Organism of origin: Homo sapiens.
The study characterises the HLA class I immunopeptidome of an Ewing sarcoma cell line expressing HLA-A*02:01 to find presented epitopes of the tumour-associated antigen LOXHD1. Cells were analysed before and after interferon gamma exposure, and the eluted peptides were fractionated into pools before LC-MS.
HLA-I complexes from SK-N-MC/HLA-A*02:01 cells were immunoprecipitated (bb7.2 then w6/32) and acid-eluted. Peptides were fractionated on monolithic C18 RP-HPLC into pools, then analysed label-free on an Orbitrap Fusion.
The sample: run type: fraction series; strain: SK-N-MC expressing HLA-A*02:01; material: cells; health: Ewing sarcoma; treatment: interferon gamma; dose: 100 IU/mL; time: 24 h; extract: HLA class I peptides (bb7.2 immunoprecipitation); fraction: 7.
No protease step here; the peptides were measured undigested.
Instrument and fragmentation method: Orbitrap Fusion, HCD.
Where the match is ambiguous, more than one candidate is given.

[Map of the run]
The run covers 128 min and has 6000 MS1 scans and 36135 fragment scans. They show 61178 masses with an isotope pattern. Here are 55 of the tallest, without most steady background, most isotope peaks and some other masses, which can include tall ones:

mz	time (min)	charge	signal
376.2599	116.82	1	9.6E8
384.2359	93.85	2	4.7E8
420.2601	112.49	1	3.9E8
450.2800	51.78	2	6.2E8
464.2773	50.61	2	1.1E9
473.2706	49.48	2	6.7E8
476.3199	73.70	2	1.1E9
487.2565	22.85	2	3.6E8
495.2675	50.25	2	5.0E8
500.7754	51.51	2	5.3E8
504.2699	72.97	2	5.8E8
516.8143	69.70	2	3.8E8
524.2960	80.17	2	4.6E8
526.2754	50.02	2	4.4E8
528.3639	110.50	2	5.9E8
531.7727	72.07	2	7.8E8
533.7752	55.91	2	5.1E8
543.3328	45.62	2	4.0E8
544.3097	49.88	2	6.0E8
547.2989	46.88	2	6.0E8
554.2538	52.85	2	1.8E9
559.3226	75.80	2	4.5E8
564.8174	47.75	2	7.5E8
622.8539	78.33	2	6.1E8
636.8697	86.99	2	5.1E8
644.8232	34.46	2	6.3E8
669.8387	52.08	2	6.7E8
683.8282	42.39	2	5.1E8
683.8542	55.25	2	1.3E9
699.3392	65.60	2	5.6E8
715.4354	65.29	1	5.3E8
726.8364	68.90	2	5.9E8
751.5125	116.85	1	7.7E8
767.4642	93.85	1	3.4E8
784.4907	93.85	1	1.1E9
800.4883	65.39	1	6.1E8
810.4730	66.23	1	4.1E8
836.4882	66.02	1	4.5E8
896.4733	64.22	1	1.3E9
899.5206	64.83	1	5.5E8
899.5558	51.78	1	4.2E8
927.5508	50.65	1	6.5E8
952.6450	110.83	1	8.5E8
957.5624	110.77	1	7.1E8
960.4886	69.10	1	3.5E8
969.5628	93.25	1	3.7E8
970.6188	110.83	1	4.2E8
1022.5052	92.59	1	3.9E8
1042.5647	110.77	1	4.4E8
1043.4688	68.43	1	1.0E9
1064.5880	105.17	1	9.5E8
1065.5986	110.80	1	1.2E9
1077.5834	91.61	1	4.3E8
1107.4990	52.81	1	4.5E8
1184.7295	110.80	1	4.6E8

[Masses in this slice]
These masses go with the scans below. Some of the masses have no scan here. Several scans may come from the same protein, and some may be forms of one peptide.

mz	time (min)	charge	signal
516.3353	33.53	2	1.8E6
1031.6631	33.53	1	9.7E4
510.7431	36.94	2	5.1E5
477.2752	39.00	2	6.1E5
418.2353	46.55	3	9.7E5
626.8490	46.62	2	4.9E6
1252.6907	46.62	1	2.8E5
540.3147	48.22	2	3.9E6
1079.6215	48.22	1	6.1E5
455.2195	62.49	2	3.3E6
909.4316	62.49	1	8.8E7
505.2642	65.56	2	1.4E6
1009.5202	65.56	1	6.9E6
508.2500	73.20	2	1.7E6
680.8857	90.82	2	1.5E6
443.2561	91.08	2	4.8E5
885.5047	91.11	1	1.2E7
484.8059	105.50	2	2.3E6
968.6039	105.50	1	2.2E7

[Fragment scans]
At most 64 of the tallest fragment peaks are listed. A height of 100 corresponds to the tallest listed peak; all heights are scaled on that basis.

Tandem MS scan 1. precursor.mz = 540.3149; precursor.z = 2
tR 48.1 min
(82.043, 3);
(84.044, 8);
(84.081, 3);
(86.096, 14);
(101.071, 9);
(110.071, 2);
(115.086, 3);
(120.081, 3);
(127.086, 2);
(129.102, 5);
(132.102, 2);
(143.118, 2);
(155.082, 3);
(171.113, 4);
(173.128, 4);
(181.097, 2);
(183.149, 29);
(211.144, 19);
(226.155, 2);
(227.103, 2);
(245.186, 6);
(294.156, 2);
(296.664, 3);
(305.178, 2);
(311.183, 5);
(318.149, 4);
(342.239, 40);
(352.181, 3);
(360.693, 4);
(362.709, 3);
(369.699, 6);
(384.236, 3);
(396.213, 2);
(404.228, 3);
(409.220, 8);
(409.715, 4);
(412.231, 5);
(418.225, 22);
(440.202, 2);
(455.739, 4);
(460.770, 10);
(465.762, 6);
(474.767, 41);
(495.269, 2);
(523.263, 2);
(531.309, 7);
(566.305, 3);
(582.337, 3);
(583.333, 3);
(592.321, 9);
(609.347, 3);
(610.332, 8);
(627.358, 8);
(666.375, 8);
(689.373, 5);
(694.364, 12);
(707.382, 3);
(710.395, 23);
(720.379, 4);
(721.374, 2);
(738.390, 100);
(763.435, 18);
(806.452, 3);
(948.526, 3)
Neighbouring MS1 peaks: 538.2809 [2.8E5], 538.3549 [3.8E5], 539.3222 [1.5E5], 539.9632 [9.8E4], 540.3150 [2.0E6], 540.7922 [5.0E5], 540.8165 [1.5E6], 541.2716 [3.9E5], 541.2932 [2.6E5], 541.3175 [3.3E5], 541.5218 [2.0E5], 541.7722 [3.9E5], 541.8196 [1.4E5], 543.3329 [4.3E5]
Peptide: GPRTPTQPLL
Estimated confidence: confident
Assigned peaks: 738.390 b(7); 474.767 b(9)++; 342.239 y(3); 183.149 internal-PL-CO; 710.395 a(7); 418.225 b(8)++; 211.144 internal-PL; 86.096 imm(L/I); 592.321 b(6)-H2O; 101.071 imm(Q); 84.044 imm(Q-NH3); 610.332 b(6); 409.220 b(8)-H2O++; 531.309 parent-H2O++; 369.699 b(7)++; 245.186 y(2); 465.762 b(9)-H2O++; 311.183 b(3); 412.231 b(4); 360.693 b(7)-H2O++; 720.379 b(7)-H2O; 409.715 b(8)-NH3++; 296.664 b(6)-H2O++; 384.236 a(4); 948.526 b(9); 155.082 b(2); 582.337 a(6); 132.102 y(1); 127.086 a(2); 294.156 b(3)-NH3

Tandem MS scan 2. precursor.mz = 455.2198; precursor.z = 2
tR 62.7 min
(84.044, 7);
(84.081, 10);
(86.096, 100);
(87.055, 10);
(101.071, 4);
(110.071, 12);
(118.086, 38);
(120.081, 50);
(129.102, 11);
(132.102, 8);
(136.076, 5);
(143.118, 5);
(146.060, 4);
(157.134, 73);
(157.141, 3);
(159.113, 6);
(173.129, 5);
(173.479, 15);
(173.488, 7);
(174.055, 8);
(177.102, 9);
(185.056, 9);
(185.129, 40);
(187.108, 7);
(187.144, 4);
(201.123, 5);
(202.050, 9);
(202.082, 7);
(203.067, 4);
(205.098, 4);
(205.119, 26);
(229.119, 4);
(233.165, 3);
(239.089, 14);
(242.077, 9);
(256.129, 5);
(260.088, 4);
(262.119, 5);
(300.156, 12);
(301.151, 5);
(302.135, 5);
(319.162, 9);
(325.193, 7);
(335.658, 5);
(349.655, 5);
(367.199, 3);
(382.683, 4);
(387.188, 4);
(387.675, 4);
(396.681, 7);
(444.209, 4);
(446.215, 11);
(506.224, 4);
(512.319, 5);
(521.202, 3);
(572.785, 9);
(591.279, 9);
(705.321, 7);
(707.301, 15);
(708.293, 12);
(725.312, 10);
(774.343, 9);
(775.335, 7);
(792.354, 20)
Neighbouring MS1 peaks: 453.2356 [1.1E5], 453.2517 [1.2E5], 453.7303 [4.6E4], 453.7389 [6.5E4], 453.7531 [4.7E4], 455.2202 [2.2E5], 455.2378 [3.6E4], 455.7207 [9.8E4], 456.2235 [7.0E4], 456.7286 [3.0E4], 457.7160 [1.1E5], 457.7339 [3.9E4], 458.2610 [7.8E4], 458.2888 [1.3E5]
Peptide: ALDSGFNSV
Estimated confidence: confident
Assigned peaks: 86.096 imm(L/I); 157.134 a(2); 120.081 imm(F); 185.129 b(2); 118.086 y(1); 205.119 y(2); 792.354 b(8); 707.301 y(7)-H2O; 300.156 b(3); 446.215 parent-H2O++; 87.055 imm(N); 725.312 y(7); 242.077 internal-DSG-H2O; 319.162 y(3); 591.279 b(6); 177.102 internal-GF-CO; 774.343 b(8)-H2O; 185.056 internal-DS-H2O; 187.108 y(2)-H2O; 202.082 internal-NS; 705.321 b(7); 301.151 y(3)-H2O; 262.119 internal-FN; 201.123 internal-LD-CO; 302.135 y(3)-NH3; 444.209 b(5); 229.119 internal-LD; 387.188 b(4); 203.067 internal-DS; 260.088 internal-DSG; 205.098 internal-GF; 506.224 y(5)-NH3

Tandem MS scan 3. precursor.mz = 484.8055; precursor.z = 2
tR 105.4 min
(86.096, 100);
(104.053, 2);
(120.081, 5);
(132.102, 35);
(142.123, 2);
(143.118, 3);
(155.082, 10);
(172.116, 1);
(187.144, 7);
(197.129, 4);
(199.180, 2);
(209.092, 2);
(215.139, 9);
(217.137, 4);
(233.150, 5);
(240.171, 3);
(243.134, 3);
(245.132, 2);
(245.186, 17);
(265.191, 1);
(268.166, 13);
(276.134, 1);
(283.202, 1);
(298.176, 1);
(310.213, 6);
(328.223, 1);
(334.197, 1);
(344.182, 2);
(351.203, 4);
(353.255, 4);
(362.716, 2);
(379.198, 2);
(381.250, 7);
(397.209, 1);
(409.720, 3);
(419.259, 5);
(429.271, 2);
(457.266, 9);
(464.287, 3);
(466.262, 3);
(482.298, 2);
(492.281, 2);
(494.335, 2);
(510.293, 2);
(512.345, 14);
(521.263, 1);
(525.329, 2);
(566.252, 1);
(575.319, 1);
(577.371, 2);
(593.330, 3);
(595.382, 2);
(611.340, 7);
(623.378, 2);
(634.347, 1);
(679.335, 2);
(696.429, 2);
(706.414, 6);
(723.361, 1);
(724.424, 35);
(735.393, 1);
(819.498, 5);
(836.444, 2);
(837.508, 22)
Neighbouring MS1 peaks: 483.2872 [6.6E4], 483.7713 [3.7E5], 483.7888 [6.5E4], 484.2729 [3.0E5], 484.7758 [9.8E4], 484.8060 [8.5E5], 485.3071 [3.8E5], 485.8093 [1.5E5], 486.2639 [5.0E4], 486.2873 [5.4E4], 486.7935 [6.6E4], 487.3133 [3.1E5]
Peptide: ITIEPGLLL
Estimated confidence: confident
Assigned peaks: 86.096 imm(L/I); 132.102 y(1); 724.424 b(7); 837.508 b(8); 245.186 y(2); 512.345 y(5); 268.166 internal-PGL; 155.082 internal-PG; 457.266 b(4); 215.139 b(2); 187.144 a(2); 611.340 b(6); 381.250 internal-PGLL; 310.213 b(3)-H2O; 706.414 b(7)-H2O; 819.498 b(8)-H2O; 197.129 b(2)-H2O; 593.330 b(6)-H2O; 243.134 internal-IE; 344.182 internal-TIE; 696.429 a(7); 429.271 a(4); 623.378 y(6)-H2O; 397.209 internal-IEPG; 328.223 b(3)

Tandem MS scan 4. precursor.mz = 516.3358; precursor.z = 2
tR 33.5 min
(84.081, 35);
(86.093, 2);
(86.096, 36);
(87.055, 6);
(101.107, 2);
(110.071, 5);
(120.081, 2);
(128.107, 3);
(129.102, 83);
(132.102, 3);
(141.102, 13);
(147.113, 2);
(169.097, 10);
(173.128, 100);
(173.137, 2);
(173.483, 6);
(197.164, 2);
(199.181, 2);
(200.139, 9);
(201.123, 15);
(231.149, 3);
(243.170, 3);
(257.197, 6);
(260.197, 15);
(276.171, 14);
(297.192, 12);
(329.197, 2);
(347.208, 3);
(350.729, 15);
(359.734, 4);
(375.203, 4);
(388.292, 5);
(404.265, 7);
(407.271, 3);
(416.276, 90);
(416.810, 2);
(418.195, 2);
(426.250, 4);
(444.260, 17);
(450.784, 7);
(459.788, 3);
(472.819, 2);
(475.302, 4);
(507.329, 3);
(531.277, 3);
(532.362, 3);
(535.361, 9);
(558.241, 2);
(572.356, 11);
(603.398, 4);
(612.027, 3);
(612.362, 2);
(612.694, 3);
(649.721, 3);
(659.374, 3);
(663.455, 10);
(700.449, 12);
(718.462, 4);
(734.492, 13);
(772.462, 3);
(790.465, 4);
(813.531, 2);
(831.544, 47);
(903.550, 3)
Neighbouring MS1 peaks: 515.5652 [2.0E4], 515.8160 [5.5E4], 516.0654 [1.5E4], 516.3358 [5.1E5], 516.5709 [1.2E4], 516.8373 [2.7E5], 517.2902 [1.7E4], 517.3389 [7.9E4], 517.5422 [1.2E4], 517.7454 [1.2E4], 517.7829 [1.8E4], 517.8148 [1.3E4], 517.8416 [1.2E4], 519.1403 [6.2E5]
Peptide: SLPAKFKKL
Estimated confidence: confident
Assigned peaks: 173.128 a(2); 416.276 y(7)++; 831.544 y(7); 86.096 imm(L/I); 84.081 imm(K-NH3); 444.260 internal-PAKF; 201.123 b(2); 260.197 y(2); 276.171 internal-KF; 141.102 internal-PA-CO; 734.492 y(6); 700.449 internal-PAKFKK; 297.192 internal-PAK; 572.356 internal-PAKFK; 169.097 internal-PA; 663.455 y(5); 535.361 y(4); 200.139 internal-AK; 404.265 internal-KFK; 450.784 b(8)++; 257.197 internal-KK; 388.292 y(3); 475.302 internal-AKFK; 347.208 internal-AKF; 243.170 y(2)-NH3; 132.102 y(1); 532.362 internal-KFKK; 507.329 parent-H2O++; 120.081 imm(F); 101.107 imm(K); 472.819 y(8)++

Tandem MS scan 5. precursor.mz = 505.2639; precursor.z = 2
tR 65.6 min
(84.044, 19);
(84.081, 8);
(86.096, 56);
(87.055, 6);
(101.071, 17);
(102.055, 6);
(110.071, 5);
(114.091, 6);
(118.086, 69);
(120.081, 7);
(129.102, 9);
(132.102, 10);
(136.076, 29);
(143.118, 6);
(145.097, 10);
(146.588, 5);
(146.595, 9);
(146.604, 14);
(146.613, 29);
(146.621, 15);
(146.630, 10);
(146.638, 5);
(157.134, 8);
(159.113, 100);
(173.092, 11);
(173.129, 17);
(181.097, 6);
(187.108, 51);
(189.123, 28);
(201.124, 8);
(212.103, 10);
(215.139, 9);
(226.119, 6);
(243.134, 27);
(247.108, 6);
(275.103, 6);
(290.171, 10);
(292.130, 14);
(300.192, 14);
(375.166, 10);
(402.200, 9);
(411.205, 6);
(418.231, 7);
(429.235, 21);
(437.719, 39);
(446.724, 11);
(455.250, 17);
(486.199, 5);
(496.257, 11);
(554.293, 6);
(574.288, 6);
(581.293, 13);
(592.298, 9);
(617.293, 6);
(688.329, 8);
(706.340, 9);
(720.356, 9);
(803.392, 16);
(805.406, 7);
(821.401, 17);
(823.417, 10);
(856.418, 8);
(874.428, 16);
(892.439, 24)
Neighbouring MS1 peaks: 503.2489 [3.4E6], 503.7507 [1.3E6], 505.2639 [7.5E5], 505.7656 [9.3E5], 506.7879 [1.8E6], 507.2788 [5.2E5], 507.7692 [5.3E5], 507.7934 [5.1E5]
Peptide: SVLEYQTAV
Estimated confidence: confident
Assigned peaks: 159.113 a(2); 118.086 y(1); 86.096 imm(L/I); 187.108 b(2); 136.076 imm(Y); 189.123 y(2); 243.134 internal-LE; 892.439 b(8); 429.235 b(4); 84.044 imm(E-H2O); 101.071 imm(Q); 821.401 b(7); 874.428 b(8)-H2O; 803.392 b(7)-H2O; 300.192 b(3); 292.130 internal-YQ; 581.293 y(5); 173.092 internal-TA; 496.257 parent-H2O++; 823.417 y(7); 145.097 internal-TA-CO; 290.171 y(3); 215.139 internal-LE-CO; 720.356 b(6); 592.298 b(5); 805.406 y(7)-H2O; 418.231 y(4); 102.055 imm(E); 574.288 b(5)-H2O

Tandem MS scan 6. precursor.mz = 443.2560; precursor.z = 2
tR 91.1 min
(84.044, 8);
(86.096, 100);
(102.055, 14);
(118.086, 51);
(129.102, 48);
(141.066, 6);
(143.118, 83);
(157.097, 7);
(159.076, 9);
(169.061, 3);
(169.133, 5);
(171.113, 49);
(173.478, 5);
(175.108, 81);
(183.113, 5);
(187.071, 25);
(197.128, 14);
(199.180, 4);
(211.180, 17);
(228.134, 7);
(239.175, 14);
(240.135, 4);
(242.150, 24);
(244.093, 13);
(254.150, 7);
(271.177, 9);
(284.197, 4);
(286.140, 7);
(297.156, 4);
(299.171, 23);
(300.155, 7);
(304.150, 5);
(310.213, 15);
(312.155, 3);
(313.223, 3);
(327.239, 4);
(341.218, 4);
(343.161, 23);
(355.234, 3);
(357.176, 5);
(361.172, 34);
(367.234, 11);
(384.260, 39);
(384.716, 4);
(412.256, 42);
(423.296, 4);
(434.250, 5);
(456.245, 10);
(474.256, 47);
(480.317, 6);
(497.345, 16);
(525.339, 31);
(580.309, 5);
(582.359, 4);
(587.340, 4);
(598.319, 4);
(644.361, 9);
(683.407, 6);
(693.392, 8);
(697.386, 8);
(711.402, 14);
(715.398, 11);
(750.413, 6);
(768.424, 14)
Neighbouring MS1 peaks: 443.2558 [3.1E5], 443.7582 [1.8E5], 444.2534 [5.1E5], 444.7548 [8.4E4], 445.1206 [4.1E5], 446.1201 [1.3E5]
Peptide: GLAGLLGEGV
Estimated confidence: confident
Assigned peaks: 86.096 imm(L/I); 143.118 a(2); 175.108 y(2); 118.086 y(1); 171.113 b(2); 474.256 y(5); 412.256 b(5); 384.260 a(5); 361.172 y(4); 525.339 b(6); 187.071 internal-GE; 242.150 b(3); 343.161 y(4)-H2O; 299.171 b(4); 497.345 a(6); 711.402 b(8); 102.055 imm(E); 768.424 b(9); 244.093 internal-GEG; 715.398 y(8); 456.245 y(5)-H2O; 271.177 a(4); 159.076 internal-GE-CO; 644.361 y(7); 693.392 b(8)-H2O; 697.386 y(8)-H2O; 84.044 imm(E-H2O); 286.140 y(3)-H2O; 300.155 internal-LGE; 157.097 y(2)-H2O; 750.413 b(9)-H2O; 683.407 a(8); 357.176 internal-LGEG; 304.150 y(3); 434.250 parent-H2O++; 341.218 internal-GLLG; 582.359 b(7); 587.340 y(6); 284.197 internal-GLL; 169.061 internal-GE-H2O; 355.234 internal-LAGL

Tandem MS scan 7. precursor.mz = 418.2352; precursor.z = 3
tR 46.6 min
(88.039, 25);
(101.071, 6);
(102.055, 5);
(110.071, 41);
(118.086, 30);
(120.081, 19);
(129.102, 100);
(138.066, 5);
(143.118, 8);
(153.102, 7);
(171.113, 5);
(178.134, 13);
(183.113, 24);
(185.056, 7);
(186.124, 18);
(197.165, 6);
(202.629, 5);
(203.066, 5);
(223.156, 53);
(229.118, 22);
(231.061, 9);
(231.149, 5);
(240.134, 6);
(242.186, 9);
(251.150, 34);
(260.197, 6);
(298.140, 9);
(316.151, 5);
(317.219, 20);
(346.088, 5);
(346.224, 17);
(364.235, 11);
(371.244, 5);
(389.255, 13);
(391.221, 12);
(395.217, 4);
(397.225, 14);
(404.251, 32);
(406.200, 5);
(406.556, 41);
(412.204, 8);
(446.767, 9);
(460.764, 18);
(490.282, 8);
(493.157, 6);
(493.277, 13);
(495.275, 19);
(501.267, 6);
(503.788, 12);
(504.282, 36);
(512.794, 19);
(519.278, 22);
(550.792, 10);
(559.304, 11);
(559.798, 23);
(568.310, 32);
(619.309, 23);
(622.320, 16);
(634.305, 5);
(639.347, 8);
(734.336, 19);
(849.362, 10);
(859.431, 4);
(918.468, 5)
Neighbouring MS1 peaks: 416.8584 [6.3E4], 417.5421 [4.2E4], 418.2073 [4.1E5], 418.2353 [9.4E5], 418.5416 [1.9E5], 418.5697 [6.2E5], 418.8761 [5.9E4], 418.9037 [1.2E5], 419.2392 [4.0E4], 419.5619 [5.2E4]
Peptide: HILEEKGLSQV
Estimated confidence: confident
Assigned peaks: 223.156 a(2); 110.071 imm(H); 504.282 b(9)++; 251.150 b(2); 568.310 b(10)++; 118.086 y(1); 559.798 b(10)-NH3++; 229.118 y(2)-NH3; 495.275 b(9)-H2O++; 460.764 b(8)++; 346.224 b(3)-H2O; 622.320 b(5); 493.277 b(4); 559.304 b(10)-H2O++; 364.235 b(3); 101.071 imm(Q); 316.151 y(3)-NH3; 102.055 imm(E); 395.217 b(7)-H2O++

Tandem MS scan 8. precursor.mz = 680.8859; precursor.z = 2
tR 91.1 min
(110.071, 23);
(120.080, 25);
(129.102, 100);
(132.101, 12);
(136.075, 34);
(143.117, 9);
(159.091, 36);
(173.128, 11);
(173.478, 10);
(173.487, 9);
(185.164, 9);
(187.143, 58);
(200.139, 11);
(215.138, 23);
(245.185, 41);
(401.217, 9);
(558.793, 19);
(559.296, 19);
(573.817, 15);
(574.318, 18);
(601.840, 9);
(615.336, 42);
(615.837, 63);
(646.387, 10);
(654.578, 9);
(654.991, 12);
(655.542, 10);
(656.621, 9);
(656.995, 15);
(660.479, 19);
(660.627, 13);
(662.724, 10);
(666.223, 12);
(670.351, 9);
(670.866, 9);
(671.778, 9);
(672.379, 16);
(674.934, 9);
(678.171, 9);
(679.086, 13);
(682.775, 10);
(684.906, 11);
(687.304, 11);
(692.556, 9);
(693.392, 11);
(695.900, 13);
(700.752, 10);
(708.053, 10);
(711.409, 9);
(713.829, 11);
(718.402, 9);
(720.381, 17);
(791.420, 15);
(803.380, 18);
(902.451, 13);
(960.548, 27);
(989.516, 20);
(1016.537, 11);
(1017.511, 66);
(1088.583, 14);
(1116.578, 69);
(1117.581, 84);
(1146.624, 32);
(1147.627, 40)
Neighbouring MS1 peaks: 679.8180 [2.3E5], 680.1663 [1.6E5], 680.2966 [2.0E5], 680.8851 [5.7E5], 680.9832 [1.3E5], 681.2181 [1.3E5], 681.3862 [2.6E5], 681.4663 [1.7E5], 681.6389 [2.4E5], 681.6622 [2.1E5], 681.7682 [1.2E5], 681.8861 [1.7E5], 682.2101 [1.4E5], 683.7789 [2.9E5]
Peptide: TLWYRAPEVLL
Estimated confidence: confident
Assigned peaks: 1117.581 b(9) isotope; 1116.578 b(9); 1017.511 b(8); 615.837 b(10)++ isotope; 187.143 a(2); 615.336 b(10)++; 245.185 y(2); 1147.627 y(9) isotope; 159.091 imm(W); 136.075 imm(Y); 1146.624 y(9); 960.548 y(8); 215.138 b(2); 989.516 a(8); 559.296 b(9)++ isotope; 558.793 b(9)++; 574.318 y(9)++ isotope; 720.381 b(5); 573.817 y(9)++; 791.420 b(6); 1088.583 a(9); 132.101 y(1); 401.217 b(3)

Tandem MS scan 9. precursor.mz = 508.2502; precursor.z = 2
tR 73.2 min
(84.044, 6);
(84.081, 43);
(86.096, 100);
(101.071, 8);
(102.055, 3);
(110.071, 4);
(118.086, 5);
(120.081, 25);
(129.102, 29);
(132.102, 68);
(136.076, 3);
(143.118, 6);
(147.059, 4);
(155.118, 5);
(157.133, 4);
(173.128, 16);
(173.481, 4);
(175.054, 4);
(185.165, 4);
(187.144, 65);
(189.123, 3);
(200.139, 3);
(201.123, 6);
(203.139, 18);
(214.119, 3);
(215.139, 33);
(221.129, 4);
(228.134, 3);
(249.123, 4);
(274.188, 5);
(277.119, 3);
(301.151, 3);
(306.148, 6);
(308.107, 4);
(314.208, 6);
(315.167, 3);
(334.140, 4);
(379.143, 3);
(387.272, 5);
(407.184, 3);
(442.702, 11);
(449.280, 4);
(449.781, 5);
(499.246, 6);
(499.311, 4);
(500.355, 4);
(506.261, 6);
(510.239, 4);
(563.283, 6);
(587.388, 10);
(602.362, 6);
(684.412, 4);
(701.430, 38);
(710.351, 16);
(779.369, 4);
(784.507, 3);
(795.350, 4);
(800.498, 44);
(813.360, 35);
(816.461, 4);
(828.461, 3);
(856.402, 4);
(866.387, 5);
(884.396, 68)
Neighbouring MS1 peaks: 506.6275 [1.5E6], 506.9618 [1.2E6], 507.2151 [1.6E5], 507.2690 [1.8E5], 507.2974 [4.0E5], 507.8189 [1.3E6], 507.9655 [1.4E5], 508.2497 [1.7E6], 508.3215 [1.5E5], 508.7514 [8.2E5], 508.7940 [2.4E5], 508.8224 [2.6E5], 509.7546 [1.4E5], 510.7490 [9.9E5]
Peptide: KTFEGFCAL
Estimated confidence: confident
Assigned peaks: 86.096 imm(L/I); 132.102 y(1); 884.396 b(8); 84.081 imm(K-NH3); 813.360 b(7); 120.081 imm(F); 203.139 y(2); 710.351 b(6); 442.702 b(8)++; 506.261 b(4); 563.283 b(5); 306.148 y(3); 84.044 imm(E-H2O); 499.246 parent-H2O++; 866.387 b(8)-H2O; 249.123 internal-TF; 308.107 internal-GFC; 175.054 internal-CA; 510.239 y(5); 221.129 internal-TF-CO; 795.350 b(7)-H2O; 856.402 a(8); 334.140 internal-FEG; 147.059 internal-CA-CO; 102.055 imm(E); 277.119 internal-FE; 379.143 internal-GFCA; 407.184 b(7)++
Probable co-eluting peptide: TLVNSLIRV, charge 2, m/z 507.82; its peaks: 118.086 y(1); 215.139 b(2); 274.188 y(2); 314.208 b(3); 387.272 y(3); 500.355 y(4); 587.388 y(5); 701.430 y(6); 800.498 y(7)

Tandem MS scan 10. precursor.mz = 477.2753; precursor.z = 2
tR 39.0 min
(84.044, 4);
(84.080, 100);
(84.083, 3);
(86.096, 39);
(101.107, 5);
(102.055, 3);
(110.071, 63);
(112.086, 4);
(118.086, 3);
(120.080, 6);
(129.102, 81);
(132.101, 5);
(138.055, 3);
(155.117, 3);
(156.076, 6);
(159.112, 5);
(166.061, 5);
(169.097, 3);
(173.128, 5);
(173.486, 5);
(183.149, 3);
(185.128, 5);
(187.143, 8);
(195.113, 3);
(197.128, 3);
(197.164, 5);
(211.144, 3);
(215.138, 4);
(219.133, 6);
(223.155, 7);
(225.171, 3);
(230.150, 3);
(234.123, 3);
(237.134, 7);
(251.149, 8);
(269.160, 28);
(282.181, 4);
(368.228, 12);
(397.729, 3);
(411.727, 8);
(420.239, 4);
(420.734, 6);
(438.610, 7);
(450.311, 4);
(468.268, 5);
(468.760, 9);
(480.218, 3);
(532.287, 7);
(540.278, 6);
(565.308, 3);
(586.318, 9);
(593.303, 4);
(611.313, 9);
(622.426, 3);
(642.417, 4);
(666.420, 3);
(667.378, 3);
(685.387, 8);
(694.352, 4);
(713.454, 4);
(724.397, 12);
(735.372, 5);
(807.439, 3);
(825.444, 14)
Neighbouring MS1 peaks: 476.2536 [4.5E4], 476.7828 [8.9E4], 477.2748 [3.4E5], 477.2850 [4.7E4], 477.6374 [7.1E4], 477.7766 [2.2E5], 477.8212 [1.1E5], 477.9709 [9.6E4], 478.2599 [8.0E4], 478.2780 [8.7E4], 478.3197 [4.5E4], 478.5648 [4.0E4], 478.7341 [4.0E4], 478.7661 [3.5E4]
Peptide: KTLAGDVHI
Estimated confidence: confident
Assigned peaks: 84.080 imm(K-NH3); 110.071 imm(H); 86.096 imm(L/I); 269.160 y(2); 825.444 y(8); 368.228 y(3); 724.397 y(7); 586.318 b(6); 611.313 y(6); 468.760 parent-NH3++; 251.149 y(2)-H2O; 685.387 b(7); 411.727 b(8)++; 540.278 y(5); 468.268 parent-H2O++; 132.101 y(1); 101.107 a(1); 593.303 y(6)-H2O; 667.378 b(7)-H2O; 807.439 y(8)-H2O; 230.150 b(2)

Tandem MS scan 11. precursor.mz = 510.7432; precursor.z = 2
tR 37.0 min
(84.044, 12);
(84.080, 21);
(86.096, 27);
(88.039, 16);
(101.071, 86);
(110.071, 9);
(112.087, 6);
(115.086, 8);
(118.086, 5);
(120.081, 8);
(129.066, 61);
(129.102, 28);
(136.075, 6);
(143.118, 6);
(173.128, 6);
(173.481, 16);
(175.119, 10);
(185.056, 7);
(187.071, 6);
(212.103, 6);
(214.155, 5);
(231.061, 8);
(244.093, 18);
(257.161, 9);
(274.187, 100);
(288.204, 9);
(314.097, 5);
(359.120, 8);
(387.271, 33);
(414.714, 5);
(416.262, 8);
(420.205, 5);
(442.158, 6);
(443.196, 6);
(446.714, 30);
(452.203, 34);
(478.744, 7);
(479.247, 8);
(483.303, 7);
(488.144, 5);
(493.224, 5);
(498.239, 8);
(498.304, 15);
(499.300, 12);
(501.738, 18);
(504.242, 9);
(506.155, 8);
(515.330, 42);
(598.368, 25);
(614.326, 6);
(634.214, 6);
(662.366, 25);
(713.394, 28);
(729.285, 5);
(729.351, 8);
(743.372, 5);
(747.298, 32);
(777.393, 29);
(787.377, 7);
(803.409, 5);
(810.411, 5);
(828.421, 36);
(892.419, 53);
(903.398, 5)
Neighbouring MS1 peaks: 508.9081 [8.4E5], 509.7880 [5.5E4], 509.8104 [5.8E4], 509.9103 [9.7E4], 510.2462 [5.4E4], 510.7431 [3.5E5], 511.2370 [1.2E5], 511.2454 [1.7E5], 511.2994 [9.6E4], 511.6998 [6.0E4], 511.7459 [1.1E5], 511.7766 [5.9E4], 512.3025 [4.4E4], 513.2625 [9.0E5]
Peptide: GADDM(ox)QIRV
Estimated confidence: confident
Assigned peaks: 274.187 y(2); 101.071 a(2); 129.066 b(2); 892.419 y(7); 515.330 y(4); 828.421 y(7)-CH4SO; 452.203 b(8)++; 387.271 y(3); 747.298 b(7); 446.714 y(7)++; 777.393 y(6); 713.394 y(6)-CH4SO; 86.096 imm(L/I); 598.368 y(5)-CH4SO; 662.366 y(5); 501.738 parent-H2O++; 244.093 b(3); 88.039 imm(D); 498.304 y(4)-NH3; 84.044 imm(Q-NH3); 257.161 y(2)-NH3; 231.061 internal-DD; 506.155 b(5); 359.120 b(4); 479.247 parent-CH4SO++ isotope; 478.744 parent-CH4SO++; 187.071 internal-AD; 112.087 imm(R-NH3); 634.214 b(6); 443.196 b(8)-H2O++; 442.158 b(5)-CH4SO; 903.398 b(8); 488.144 b(5)-H2O; 118.086 y(1); 729.285 b(7)-H2O; 414.714 y(7)-CH4SO++

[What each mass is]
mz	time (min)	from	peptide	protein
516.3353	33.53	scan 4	SLPAKFKKL	VPS29
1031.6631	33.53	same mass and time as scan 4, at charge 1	SLPAKFKKL	VPS29
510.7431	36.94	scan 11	GADDM(ox)QIRV	COPB2
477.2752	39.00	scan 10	KTLAGDVHI	VPS29
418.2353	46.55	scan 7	HILEEKGLSQV	LRCH3
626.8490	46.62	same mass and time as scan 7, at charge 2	HILEEKGLSQV	LRCH3
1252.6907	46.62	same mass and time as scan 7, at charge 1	HILEEKGLSQV	LRCH3
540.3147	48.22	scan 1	GPRTPTQPLL	TNS1
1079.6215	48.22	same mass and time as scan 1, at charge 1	GPRTPTQPLL	TNS1
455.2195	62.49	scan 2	ALDSGFNSV	LRCH3
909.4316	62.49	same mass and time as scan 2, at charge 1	ALDSGFNSV	LRCH3
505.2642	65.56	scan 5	SVLEYQTAV	COPB2
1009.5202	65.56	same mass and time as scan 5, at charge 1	SVLEYQTAV	COPB2
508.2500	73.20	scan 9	KTFEGFCAL	ASB3
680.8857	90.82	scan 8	TLWYRAPEVLL	CDK4 (or a close relative)
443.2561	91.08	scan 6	GLAGLLGEGV	PSMD13
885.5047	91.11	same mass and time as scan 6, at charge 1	GLAGLLGEGV	PSMD13
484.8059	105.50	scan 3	ITIEPGLLL	TNS1
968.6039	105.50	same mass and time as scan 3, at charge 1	ITIEPGLLL	TNS1

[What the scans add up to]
- Scans 1 and 3: 2 peptides of Tensin-1 (TNS1, Q9HBL0). These scans cover residues 359-367 and 1206-1215 of its 1839 residues.
- Scans 2 and 7: 2 peptides of DISP complex protein LRCH3 (LRCH3, Q96II8). These scans cover residues 308-316 and 744-754 of its 777 residues.
- Scans 4 and 10: 2 peptides of Vacuolar protein sorting-associated protein 29 (VPS29, Q9UBQ0). These scans cover residues 17-25 and 50-58 of its 182 residues.
- Scans 5 and 11: 2 peptides of Coatomer subunit beta' (COPB2, P35606). These scans cover residues 75-83 and 590-598 of its 906 residues.